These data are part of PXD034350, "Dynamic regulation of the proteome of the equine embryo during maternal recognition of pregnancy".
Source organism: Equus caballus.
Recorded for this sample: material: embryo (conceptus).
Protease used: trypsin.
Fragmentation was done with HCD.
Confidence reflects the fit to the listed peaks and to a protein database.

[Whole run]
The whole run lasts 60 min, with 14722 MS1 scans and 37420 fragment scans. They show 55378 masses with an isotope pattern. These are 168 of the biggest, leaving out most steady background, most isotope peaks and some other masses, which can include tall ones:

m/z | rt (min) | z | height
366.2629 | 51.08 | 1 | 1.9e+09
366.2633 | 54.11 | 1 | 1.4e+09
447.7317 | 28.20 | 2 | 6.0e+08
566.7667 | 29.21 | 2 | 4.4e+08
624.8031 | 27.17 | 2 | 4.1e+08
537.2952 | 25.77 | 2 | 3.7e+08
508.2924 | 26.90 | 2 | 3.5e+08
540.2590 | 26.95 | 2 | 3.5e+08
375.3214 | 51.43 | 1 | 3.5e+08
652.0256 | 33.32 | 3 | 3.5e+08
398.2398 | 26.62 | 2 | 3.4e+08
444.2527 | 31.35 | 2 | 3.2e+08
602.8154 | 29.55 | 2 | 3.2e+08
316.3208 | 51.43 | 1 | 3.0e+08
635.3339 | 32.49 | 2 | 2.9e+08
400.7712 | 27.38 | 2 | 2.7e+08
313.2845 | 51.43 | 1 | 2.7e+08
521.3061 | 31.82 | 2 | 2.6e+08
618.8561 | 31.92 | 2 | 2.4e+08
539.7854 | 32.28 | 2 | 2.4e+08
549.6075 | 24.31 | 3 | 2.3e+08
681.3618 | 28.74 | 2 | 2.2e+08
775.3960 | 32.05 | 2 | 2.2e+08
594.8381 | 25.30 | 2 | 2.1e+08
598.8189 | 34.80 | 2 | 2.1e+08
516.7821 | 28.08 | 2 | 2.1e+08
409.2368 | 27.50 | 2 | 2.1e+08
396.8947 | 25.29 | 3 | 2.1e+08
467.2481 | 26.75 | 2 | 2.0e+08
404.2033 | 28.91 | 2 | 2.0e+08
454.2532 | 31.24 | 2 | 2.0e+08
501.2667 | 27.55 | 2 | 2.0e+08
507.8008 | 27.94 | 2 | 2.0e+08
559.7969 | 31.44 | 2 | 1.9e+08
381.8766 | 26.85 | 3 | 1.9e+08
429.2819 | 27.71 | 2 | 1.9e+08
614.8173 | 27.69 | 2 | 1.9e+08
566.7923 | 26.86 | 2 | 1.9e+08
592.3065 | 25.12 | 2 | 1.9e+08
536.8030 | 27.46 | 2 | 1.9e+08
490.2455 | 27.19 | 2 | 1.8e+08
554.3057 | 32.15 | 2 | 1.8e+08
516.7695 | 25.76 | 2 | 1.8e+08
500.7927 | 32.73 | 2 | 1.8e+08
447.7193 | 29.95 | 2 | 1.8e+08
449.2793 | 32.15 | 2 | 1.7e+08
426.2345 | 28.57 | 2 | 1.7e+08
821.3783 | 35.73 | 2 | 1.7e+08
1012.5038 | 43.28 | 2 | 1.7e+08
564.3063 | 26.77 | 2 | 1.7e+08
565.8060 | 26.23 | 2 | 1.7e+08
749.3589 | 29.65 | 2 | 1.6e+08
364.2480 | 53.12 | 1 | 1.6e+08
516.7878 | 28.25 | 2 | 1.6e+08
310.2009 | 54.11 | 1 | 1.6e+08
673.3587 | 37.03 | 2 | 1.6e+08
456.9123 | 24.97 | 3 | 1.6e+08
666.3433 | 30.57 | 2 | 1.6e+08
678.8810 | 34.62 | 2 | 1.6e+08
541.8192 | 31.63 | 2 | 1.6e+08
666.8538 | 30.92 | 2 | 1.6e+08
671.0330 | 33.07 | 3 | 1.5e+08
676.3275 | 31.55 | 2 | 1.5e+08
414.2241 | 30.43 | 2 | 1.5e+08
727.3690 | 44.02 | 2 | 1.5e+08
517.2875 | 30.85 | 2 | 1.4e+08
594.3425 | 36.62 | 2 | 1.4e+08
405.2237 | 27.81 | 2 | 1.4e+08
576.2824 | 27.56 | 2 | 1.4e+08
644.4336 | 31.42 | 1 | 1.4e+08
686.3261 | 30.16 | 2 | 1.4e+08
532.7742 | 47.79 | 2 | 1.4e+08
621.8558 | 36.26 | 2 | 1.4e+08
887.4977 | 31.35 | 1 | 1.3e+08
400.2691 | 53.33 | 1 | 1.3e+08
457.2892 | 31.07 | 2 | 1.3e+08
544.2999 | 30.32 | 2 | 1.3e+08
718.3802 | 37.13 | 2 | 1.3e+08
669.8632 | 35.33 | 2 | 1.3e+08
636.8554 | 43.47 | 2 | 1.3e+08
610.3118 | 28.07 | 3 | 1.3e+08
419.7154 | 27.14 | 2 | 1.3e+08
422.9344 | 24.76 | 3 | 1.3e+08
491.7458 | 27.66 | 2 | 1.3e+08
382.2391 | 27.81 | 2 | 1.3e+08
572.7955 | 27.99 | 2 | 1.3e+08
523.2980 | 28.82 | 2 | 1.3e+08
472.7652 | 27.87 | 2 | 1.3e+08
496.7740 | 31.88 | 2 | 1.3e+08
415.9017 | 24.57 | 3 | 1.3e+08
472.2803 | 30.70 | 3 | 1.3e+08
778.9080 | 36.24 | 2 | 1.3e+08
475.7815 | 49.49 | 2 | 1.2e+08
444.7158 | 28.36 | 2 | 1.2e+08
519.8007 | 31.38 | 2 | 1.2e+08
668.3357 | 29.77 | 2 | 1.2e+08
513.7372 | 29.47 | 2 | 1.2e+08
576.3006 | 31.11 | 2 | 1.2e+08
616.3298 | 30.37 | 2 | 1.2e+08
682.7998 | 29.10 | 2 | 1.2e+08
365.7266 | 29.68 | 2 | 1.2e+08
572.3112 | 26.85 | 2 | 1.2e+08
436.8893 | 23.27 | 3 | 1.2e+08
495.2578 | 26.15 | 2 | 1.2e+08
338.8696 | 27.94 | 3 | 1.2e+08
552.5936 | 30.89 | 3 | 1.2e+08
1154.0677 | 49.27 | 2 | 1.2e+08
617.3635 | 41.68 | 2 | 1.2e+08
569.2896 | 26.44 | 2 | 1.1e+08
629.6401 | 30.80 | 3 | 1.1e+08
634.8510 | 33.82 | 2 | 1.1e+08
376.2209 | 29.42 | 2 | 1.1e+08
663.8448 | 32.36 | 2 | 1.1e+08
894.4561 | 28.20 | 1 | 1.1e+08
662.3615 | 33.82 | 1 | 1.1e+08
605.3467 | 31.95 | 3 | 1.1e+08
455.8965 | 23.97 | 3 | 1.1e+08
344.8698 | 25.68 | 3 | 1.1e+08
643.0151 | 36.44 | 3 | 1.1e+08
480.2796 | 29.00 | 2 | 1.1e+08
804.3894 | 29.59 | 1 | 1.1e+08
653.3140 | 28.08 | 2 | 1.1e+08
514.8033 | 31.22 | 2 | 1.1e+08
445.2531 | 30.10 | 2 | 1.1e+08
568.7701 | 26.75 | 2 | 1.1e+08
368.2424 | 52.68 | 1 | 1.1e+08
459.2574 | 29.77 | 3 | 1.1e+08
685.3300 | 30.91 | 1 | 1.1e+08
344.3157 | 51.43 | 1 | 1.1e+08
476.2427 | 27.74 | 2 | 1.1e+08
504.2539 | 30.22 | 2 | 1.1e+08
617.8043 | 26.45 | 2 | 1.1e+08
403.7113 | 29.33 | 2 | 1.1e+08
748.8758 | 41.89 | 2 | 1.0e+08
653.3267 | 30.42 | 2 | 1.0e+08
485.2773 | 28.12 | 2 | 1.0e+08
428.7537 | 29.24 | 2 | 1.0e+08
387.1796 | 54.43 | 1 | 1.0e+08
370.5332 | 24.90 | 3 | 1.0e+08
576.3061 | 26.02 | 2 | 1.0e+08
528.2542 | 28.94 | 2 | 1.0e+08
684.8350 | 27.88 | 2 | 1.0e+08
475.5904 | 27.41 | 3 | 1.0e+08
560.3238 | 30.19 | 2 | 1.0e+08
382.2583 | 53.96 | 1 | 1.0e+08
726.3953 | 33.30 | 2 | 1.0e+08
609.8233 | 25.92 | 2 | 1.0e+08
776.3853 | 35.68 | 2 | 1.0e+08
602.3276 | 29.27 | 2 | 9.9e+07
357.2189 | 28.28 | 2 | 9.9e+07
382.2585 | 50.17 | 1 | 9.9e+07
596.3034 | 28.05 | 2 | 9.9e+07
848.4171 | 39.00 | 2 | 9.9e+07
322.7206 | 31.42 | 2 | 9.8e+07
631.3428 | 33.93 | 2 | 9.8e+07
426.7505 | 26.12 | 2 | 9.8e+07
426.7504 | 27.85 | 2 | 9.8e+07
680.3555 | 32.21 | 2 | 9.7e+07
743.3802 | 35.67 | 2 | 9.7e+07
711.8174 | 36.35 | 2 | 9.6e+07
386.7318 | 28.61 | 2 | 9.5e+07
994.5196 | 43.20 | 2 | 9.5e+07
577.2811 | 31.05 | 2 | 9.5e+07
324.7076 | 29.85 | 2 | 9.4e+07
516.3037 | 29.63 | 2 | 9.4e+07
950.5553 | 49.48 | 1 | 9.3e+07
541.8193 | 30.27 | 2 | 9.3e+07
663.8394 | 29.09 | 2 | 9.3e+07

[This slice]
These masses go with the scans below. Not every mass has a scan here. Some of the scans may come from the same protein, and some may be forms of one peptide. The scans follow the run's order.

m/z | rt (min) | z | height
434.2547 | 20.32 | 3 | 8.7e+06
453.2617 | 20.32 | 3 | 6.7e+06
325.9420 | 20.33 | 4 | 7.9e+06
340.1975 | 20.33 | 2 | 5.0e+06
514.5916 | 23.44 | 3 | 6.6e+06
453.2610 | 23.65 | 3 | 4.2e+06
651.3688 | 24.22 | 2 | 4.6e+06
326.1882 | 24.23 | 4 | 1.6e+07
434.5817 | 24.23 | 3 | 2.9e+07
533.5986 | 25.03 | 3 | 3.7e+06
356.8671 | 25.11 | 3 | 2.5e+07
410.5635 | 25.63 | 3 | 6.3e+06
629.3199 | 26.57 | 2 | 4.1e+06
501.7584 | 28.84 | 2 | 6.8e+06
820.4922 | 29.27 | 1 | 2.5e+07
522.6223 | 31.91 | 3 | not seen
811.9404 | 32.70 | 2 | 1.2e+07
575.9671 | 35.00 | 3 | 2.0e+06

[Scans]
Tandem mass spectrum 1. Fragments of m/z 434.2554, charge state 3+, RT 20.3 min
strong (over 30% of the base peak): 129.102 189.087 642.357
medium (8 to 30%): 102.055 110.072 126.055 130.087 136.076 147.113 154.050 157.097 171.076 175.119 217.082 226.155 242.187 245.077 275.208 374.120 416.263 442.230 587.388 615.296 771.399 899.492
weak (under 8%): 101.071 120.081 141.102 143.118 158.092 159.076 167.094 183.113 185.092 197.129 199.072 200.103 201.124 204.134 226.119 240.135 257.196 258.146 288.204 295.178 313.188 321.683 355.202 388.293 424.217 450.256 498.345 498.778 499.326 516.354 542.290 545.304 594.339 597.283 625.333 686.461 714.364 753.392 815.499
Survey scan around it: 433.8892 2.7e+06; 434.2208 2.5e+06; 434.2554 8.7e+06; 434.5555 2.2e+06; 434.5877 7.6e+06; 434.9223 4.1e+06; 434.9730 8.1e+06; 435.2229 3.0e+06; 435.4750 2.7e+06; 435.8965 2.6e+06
Plausible peptides:
  LKDEEVAQLKK (confidence 0.99)
From: L-lactate dehydrogenase (LDHB, A0A3Q2LJK9)
Matched peaks:
  101.07 immonium Q
  102.06 immonium E
  129.10 y1-H2O
  130.09 y1-NH3
  147.11 y1
  242.19 b2
  257.20 y2-H2O
  275.21 y2
  388.29 y3
  499.33 y4-NH3
  516.35 y4
  587.39 y5
  594.34 y10^2
  597.28 b5-H2O
  615.30 b5
  686.46 y6
  714.36 b6
  815.50 y7
Likely interfering peptide: SESPKEPEQLR [z=3] - y1 175.12, b2 217.08, y2 288.20, y3 416.26, y4 545.30, y5 642.36, y6 771.40, y7 899.49

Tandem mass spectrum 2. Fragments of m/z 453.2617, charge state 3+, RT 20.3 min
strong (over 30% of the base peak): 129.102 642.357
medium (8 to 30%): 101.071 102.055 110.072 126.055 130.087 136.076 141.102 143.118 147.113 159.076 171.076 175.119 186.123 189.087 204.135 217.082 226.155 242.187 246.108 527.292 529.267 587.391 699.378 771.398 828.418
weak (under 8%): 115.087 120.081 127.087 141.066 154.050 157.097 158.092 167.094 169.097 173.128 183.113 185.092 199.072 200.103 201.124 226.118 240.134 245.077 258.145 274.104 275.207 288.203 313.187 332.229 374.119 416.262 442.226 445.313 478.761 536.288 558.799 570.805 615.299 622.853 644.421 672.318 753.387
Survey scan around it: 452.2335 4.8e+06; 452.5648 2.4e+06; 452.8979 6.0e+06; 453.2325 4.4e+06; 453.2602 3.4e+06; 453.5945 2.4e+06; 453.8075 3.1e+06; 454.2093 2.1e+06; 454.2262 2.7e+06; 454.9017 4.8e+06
Plausible peptides:
  LKD[+57.0215]EEVAQLKK (confidence 0.10)
  LKDE[+57.0215]EVAQLKK (confidence 0.10)
  LKDEE[+57.0215]VAQLKK (confidence 0.10)
  LKDEEVAQLK[+57.0215]K (confidence 0.10)
Too few site-determining ions to place the modification firmly.
From: L-lactate dehydrogenase (LDHB, A0A3Q2LJK9), if the peptide is right
Matched peaks (top candidate):
  101.07 immonium Q
  102.06 immonium E
  129.10 y1-H2O
  130.09 y1-NH3
  147.11 y1
  242.19 b2
  275.21 y2
  558.80 y9^2
  587.39 y5
  622.85 y10^2
  672.32 b5
  753.39 b6-H2O
  771.40 b6

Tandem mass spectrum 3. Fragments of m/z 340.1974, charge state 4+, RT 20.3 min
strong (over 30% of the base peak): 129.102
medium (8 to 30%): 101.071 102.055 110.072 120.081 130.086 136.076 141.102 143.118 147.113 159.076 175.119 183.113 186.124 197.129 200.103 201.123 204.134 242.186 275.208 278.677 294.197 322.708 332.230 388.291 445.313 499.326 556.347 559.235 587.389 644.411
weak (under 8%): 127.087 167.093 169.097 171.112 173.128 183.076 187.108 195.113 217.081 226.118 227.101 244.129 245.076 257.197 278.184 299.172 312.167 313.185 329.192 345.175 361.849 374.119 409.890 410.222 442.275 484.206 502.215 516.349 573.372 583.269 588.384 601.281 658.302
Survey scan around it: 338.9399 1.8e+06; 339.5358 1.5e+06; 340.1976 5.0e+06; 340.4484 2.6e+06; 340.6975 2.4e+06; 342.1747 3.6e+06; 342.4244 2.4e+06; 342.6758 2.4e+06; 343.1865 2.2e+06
Plausible peptides:
  [+57.0215]-LKDEEVAQLKK (confidence 0.25)
  LKD[+57.0215]EEVAQLKK (confidence 0.15)
  LKDE[+57.0215]EVAQLKK (confidence 0.15)
  LKDEE[+57.0215]VAQLKK (confidence 0.15)
Too few site-determining ions to place the modification firmly.
From: L-lactate dehydrogenase (LDHB, A0A3Q2LJK9), if the peptide is right
Matched peaks (top candidate):
  101.07 immonium Q
  102.06 immonium E
  129.10 y1-H2O
  130.09 y1-NH3
  141.10 b2-H2O^2
  143.12 a1
  147.11 y1
  171.11 b1
  257.20 y2-H2O
  275.21 y2
  294.20 y5^2
  388.29 y3
  499.33 y4-NH3
  516.35 y4
  587.39 y5

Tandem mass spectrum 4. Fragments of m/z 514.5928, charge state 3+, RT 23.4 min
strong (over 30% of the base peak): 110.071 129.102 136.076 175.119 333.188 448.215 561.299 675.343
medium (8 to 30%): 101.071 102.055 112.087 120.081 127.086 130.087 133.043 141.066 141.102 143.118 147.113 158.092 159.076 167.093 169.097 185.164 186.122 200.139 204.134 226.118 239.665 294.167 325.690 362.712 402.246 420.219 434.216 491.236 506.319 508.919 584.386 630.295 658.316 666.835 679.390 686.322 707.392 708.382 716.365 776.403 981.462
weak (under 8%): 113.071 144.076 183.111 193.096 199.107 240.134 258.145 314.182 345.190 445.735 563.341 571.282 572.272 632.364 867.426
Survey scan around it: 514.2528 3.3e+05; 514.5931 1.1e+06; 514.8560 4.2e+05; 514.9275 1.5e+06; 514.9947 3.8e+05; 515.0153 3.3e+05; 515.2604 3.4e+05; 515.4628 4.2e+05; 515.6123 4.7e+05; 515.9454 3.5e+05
Plausible peptides:
  HRVIGSGC[+57.0215]NLDSAR (confidence 0.99)
From: L-lactate dehydrogenase (LDHB, A0A3Q2LJK9)
Matched peaks:
  110.07 immonium H
  112.09 immonium R-NH3
  133.04 immonium C(cam)
  158.09 y1-NH3
  175.12 y1
  240.13 int. IGS-H2O
  258.15 int. IGS
  294.17 b2
  325.69 b6^2
  333.19 y3
  434.22 b8^2
  448.22 y4
  491.24 b9^2
  506.32 b4
  508.92 parent-NH3^3
  561.30 y5
  563.34 b5
  632.36 b6-H2O
  658.32 y6-NH3
  675.34 y6
  707.39 b7
  867.43 b8
  981.46 b9

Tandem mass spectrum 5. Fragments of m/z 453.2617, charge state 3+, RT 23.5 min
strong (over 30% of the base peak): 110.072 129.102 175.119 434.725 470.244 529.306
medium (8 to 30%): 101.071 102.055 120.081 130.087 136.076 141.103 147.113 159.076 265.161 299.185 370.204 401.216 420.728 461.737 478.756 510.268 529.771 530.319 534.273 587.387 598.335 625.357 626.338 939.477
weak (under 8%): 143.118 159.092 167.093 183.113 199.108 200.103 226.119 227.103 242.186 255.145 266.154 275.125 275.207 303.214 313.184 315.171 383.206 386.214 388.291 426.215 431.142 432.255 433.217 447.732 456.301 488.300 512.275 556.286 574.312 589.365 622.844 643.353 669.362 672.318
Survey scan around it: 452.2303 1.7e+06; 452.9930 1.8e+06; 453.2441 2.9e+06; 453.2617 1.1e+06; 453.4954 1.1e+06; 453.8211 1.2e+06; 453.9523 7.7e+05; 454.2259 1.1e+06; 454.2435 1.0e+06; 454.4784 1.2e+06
Plausible peptides:
  LKD[+57.0215]EEVAQLKK (confidence 0.15)
  LKDE[+57.0215]EVAQLKK (confidence 0.10)
  LKDEE[+57.0215]VAQLKK (confidence 0.10)
Too few site-determining ions to place the modification firmly.
From: L-lactate dehydrogenase (LDHB, A0A3Q2LJK9), if the peptide is right
Matched peaks (top candidate):
  101.07 immonium Q
  102.06 immonium E
  129.10 y1-H2O
  130.09 y1-NH3
  147.11 y1
  199.11 b3-NH3^2
  242.19 b2
  275.21 y2
  388.29 y3
  587.39 y5
  622.84 y10^2
  672.32 b5

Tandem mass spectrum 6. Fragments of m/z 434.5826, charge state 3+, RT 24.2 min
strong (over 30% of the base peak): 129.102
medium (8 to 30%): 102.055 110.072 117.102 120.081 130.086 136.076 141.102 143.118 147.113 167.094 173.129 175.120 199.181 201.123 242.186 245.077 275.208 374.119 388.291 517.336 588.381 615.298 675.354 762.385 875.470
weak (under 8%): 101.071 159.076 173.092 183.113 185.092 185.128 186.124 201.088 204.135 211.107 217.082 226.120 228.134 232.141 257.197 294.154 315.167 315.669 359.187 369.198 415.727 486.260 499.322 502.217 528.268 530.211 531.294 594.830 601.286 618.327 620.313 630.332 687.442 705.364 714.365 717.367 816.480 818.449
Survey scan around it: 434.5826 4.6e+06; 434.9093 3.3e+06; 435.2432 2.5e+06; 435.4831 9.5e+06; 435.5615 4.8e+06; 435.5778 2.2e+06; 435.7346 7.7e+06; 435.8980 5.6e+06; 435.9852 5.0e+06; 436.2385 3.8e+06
Against scan 1, the neutral mass is about 0.98 Da heavier. Recurring here: scan 1's b2, b5, b6, y1, y2 and y3. Moved by the same mass, divided by the ion's charge: scan 1's y4 to 517.34, y5 to 588.38, y6 to 687.44, y7 to 816.48, y10^2 to 594.83.
Plausible peptides:
  LKDEEVAQ[+0.9840]LKK (confidence 0.99)
From: L-lactate dehydrogenase (LDHB, A0A3Q2LJK9)
Matched peaks:
  102.06 immonium E
  129.10 y1-H2O
  130.09 y1-NH3
  147.11 y1
  242.19 b2
  257.20 y2-H2O
  275.21 y2
  374.12 int. DEE
  388.29 y3
  486.26 b4
  499.32 y4-H2O
  502.22 int. KDEE
  517.34 y4
  588.38 y5
  594.83 y10^2
  615.30 b5
  687.44 y6
  714.37 b6
  816.48 y7

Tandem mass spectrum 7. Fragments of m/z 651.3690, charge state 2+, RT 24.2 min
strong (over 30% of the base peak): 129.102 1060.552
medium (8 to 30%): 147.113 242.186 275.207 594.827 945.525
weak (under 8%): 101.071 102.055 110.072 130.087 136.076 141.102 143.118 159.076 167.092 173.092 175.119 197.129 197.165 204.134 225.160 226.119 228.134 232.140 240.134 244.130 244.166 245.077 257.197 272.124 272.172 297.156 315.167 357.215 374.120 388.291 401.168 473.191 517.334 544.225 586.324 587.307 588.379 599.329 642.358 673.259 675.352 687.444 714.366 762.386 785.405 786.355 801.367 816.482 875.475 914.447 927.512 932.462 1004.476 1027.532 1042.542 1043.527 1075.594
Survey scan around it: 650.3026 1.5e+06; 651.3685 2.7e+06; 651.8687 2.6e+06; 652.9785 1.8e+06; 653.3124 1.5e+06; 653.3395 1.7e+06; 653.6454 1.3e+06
Same neutral mass as scan 6, at another charge and at about the same time. The peaks in common include scan 6's b6, y1, y2, y3, y4, y6, y7 and y10^2.
Plausible peptides:
  LKDEEVAQ[+0.9840]LKK (confidence 0.99)
From: L-lactate dehydrogenase (LDHB, A0A3Q2LJK9)
Matched peaks:
  102.06 immonium E
  129.10 y1-H2O
  130.09 y1-NH3
  147.11 y1
  225.16 b2-NH3
  242.19 b2
  244.13 int. KD
  245.08 int. DE
  257.20 y2-H2O
  275.21 y2
  357.22 b3
  374.12 int. DEE
  388.29 y3
  473.19 int. DEEV
  517.33 y4
  594.83 y10^2
  642.36 parent-H2O^2
  687.44 y6
  714.37 b6
  785.41 b7
  816.48 y7
  914.45 b8
  927.51 y8-H2O
  945.53 y8
  1027.53 b9
  1042.54 y9-H2O
  1043.53 y9-NH3
  1060.55 y9

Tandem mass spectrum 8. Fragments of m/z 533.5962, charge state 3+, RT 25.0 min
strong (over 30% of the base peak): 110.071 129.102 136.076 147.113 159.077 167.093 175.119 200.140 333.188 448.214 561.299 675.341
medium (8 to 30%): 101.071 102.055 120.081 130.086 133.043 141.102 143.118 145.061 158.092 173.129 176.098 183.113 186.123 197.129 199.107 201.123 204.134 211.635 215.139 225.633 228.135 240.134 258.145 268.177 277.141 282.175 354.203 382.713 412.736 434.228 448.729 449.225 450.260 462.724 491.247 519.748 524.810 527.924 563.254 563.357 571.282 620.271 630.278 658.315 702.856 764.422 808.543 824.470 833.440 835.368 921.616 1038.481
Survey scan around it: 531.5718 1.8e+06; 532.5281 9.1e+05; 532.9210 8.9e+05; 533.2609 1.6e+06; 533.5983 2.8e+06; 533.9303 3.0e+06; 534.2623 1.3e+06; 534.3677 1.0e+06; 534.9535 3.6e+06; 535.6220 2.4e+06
Against scan 4, the neutral mass is about 57.01 Da heavier. Shared peaks include that scan's y1, y3, y4, y5 and y6. Moved by the same mass, divided by the ion's charge: scan 4's b6^2 to 354.20, b8^2 to 462.72, b9 to 1038.48, b9^2 to 519.75.
Plausible peptides:
  [+57.0215]-HRVIGSGC[+57.0215]NLDSAR (confidence 0.60)
  H[+57.0215]RVIGSGC[+57.0215]NLDSAR (confidence 0.25)
Too few site-determining ions to place the modification firmly.
From: L-lactate dehydrogenase (LDHB, A0A3Q2LJK9)
Matched peaks (top candidate):
  110.07 immonium H
  133.04 immonium C(cam)
  158.09 y1-NH3
  167.09 a1
  175.12 y1
  176.10 b2^2
  225.63 b3^2
  240.13 int. IGS-H2O
  258.15 int. IGS
  282.18 b4^2
  333.19 y3
  354.20 b6^2
  382.71 b7^2
  448.21 y4
  450.26 b3
  462.72 b8^2
  519.75 b9^2
  527.92 parent-NH3^3
  561.30 y5
  658.32 y6-NH3
  675.34 y6
  702.86 y13^2
  764.42 b7
  835.37 y7
  1038.48 b9

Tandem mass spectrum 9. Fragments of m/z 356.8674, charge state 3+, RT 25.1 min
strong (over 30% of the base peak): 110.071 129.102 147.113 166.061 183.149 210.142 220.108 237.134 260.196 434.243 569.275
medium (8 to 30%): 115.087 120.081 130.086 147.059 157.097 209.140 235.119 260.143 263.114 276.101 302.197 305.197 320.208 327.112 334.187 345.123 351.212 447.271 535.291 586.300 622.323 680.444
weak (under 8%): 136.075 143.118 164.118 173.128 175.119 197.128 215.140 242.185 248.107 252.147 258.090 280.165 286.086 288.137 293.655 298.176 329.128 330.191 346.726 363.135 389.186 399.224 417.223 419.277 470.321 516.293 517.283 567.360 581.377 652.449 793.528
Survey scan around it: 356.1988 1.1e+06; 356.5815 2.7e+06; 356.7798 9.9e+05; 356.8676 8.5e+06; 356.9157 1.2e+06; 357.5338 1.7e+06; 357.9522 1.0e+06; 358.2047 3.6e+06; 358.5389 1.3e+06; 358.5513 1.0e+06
Plausible peptides:
  IHPVSTM[+57.0215]VK (confidence 0.75)
From: L-lactate dehydrogenase (LDHB, A0A3Q2LJK9), if the peptide is right
Matched peaks:
  110.07 immonium H
  129.10 y1-H2O
  130.09 y1-NH3
  147.11 y1
  320.21 a3
  330.19 b3-H2O
  334.19 int. HPV
  389.19 int. TM[+57.0215]V
  419.28 a4
  434.24 y3
  447.27 b4
  516.29 b5-H2O
  517.28 y4-H2O
  535.29 y4
  622.32 y5

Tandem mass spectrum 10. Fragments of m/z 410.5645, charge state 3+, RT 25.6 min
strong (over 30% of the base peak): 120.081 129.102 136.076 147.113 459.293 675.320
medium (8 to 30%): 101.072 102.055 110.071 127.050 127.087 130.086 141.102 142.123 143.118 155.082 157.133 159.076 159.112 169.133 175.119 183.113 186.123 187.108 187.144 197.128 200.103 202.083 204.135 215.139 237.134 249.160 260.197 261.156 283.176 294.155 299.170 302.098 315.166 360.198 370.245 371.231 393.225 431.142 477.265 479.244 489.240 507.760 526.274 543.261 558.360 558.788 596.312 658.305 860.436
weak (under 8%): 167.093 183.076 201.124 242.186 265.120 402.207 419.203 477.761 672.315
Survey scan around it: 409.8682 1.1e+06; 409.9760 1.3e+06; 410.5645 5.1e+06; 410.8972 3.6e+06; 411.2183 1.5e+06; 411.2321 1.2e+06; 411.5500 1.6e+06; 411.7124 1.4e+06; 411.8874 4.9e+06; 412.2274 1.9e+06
Plausible peptides:
  LKD[+57.0215]EEVAQLK (confidence 0.20)
  LKDE[+57.0215]EVAQLK (confidence 0.20)
  LKDEE[+57.0215]VAQLK (confidence 0.20)
  [+57.0215]-LKDEEVAQLK (confidence 0.15)
Too few site-determining ions to place the modification firmly.
From: L-lactate dehydrogenase (LDHB, A0A3Q2LJK9), if the peptide is right
Matched peaks (top candidate):
  101.07 immonium Q
  102.06 immonium E
  129.10 y1-H2O
  130.09 y1-NH3
  147.11 y1
  242.19 b2
  260.20 y2
  370.25 y3-H2O
  371.23 y3-NH3
  459.29 y4
  558.36 y5
  672.32 b5

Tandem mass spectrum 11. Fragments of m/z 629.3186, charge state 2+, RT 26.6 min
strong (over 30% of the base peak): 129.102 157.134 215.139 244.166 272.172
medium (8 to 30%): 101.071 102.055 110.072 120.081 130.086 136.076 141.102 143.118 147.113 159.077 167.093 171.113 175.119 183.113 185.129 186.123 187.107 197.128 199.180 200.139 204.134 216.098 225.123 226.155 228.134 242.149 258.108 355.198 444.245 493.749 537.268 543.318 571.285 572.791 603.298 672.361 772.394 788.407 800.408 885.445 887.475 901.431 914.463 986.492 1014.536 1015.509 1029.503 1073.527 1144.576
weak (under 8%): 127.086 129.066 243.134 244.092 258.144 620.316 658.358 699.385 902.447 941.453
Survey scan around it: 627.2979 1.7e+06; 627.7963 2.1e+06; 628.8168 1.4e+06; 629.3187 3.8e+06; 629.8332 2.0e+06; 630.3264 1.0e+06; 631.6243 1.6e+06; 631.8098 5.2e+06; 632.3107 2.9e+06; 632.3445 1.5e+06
Plausible peptides:
  ELTNQEVAEPK (confidence 0.99)
From: LRR binding FLII interacting protein 1 (LRRFIP1, F6YGR4)
Matched peaks:
  101.07 immonium Q
  102.06 a1
  129.10 y1-H2O
  130.09 y1-NH3
  147.11 y1
  215.14 a2
  225.12 b2-H2O
  226.16 y2-H2O
  243.13 b2
  244.17 y2
  355.20 y3-H2O
  444.25 y4
  543.32 y5
  620.32 parent-H2O^2
  672.36 y6
  800.41 y7
  885.45 b8
  914.46 y8
  1015.51 y9

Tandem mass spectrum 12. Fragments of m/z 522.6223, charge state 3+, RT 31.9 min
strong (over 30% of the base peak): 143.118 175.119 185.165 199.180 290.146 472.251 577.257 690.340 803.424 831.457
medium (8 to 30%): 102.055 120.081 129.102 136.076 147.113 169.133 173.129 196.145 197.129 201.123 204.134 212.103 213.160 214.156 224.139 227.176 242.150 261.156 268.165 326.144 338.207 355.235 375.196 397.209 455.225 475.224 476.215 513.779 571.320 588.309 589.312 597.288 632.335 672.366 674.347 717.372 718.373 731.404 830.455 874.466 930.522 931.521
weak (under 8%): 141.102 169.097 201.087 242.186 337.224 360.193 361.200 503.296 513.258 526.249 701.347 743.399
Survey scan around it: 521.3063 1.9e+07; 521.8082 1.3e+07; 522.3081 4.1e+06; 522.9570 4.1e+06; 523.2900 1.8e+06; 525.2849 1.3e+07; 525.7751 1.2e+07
Plausible peptides:
  LIAPVAEEATVPNNK (confidence 0.99)
From: L-lactate dehydrogenase (LDHB, A0A3Q2LJK9)
Matched peaks:
  102.06 immonium E
  129.10 y1-H2O
  147.11 y1
  199.18 a2
  227.18 b2
  261.16 y2
  268.17 int. APV
  326.14 int. PNN
  375.20 y3
  397.21 int. PVAE
  455.23 y4-NH3
  472.25 y4
  526.25 int. PVAEE
  571.32 y5
  597.29 int. PVAEEA
  672.37 y6
  718.37 y14-NH3^2
  743.40 y7

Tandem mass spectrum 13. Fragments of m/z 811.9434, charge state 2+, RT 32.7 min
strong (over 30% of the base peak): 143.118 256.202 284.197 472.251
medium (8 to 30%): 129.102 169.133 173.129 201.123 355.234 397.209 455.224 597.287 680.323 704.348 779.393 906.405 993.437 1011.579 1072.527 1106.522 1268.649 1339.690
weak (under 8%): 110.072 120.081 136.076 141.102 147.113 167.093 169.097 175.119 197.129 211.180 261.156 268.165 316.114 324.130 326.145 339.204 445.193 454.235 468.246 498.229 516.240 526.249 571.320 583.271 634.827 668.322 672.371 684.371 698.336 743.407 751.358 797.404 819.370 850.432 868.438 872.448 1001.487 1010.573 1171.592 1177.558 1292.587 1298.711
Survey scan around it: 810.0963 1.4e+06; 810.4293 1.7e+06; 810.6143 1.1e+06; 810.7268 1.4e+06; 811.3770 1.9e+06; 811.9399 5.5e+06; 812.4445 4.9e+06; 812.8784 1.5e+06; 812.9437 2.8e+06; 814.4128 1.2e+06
Against scan 12, this peptide measures about 57.03 Da heavier. Recurring here: scan 12's y1, y2, y4, y5, y6 and y7. Moved by the same mass: scan 12's b2 to 284.20.
Plausible peptides:
  [+57.0215]-LIAPVAEEATVPNNK (confidence 0.70)
From: L-lactate dehydrogenase (LDHB, A0A3Q2LJK9), if the peptide is right
Matched peaks:
  129.10 y1-H2O
  141.10 int. AP-CO
  143.12 a1
  147.11 y1
  169.10 int. AP
  169.13 int. PV-CO
  173.13 int. TV-CO
  197.13 int. PV
  201.12 int. TV
  256.20 a2
  261.16 y2
  268.17 int. APV
  284.20 b2
  326.15 int. PNN
  339.20 int. APVA
  355.23 b3
  397.21 int. PVAE
  455.22 y4-NH3
  472.25 y4
  526.25 int. PVAEE
  571.32 y5
  597.29 int. PVAEEA
  634.83 y12^2
  672.37 y6
  743.41 y7
  872.45 y8
  1001.49 y9
  1072.53 y10
  1171.59 y11
  1268.65 y12
  1339.69 y13

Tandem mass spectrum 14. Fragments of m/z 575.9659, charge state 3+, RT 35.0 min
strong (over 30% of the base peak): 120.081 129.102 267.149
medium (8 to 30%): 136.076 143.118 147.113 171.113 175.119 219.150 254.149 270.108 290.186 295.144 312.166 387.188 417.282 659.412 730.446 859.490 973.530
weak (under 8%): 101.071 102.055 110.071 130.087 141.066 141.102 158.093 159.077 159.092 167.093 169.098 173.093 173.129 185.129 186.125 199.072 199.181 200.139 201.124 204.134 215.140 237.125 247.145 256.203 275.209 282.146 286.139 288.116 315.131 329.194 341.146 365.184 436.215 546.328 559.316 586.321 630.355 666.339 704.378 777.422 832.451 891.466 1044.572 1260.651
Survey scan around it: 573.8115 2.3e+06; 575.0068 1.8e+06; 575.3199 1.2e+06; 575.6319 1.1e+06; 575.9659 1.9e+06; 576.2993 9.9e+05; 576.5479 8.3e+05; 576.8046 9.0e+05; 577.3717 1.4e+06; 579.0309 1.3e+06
Plausible peptides:
  FFVADTANEALEAAKK at M+1 (confidence 0.99)
From: Succinate--CoA ligase [GDP-forming] subunit beta, mitochondrial (SUCLG2, A0A9L0T0C5)
Matched peaks:
  102.06 immonium E
  120.08 immonium F
  129.10 y1-H2O
  130.09 y1-NH3
  143.12 int. VA-CO
  147.11 y1
  171.11 int. VA
  173.09 int. TA
  185.13 int. AL
  200.14 int. AK
  219.15 int. FV-CO
  247.15 int. FV
  267.15 a2
  275.21 y2
  286.14 int. VAD
  295.14 b2
  315.13 int. ANE
  387.19 int. VADT
  417.28 y4
  546.33 y5
  659.41 y6
  666.34 y13^2
  730.45 y7
  859.49 y8
  973.53 y9
  1044.57 y10
  1260.65 y12

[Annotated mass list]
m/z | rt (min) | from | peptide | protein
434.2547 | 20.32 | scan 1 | LKDEEVAQLKK | LDHB
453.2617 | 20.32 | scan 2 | LKD[+57.0215]EEVAQLKK (only a guess) | LDHB, if the peptide is right
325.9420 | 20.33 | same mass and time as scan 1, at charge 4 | LKDEEVAQLKK | LDHB
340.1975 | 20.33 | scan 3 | [+57.0215]-LKDEEVAQLKK (only a guess) | LDHB, if the peptide is right
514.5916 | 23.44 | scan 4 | HRVIGSGC[+57.0215]NLDSAR | LDHB
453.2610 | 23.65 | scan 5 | LKD[+57.0215]EEVAQLKK (only a guess) | LDHB, if the peptide is right
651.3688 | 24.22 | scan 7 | LKDEEVAQ[+0.9840]LKK | LDHB
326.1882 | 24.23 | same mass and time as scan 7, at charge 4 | LKDEEVAQ[+0.9840]LKK | LDHB
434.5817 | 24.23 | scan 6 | LKDEEVAQ[+0.9840]LKK | LDHB
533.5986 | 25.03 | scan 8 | [+57.0215]-HRVIGSGC[+57.0215]NLDSAR (site uncertain) | LDHB
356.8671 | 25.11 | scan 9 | IHPVSTM[+57.0215]VK (uncertain) | LDHB, if the peptide is right
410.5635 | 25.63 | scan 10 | LKD[+57.0215]EEVAQLK (only a guess) | LDHB, if the peptide is right
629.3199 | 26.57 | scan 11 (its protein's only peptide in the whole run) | ELTNQEVAEPK | LRRFIP1 (rests on one peptide)
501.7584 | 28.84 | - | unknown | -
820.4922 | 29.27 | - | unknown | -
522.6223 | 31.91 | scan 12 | LIAPVAEEATVPNNK | LDHB
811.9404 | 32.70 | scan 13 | [+57.0215]-LIAPVAEEATVPNNK (uncertain) | LDHB, if the peptide is right
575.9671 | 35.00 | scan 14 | FFVADTANEALEAAKK at M+1 | SUCLG2

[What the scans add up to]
- Scans 1, 4, 6, 7, 8 and 12: 3 peptides of L-lactate dehydrogenase (LDHB, A0A3Q2LJK9). These scans cover residues 65-79, 213-226 and 365-375 of its 390 residues. Scans 2, 3, 5, 9, 10 and 13 may belong here too.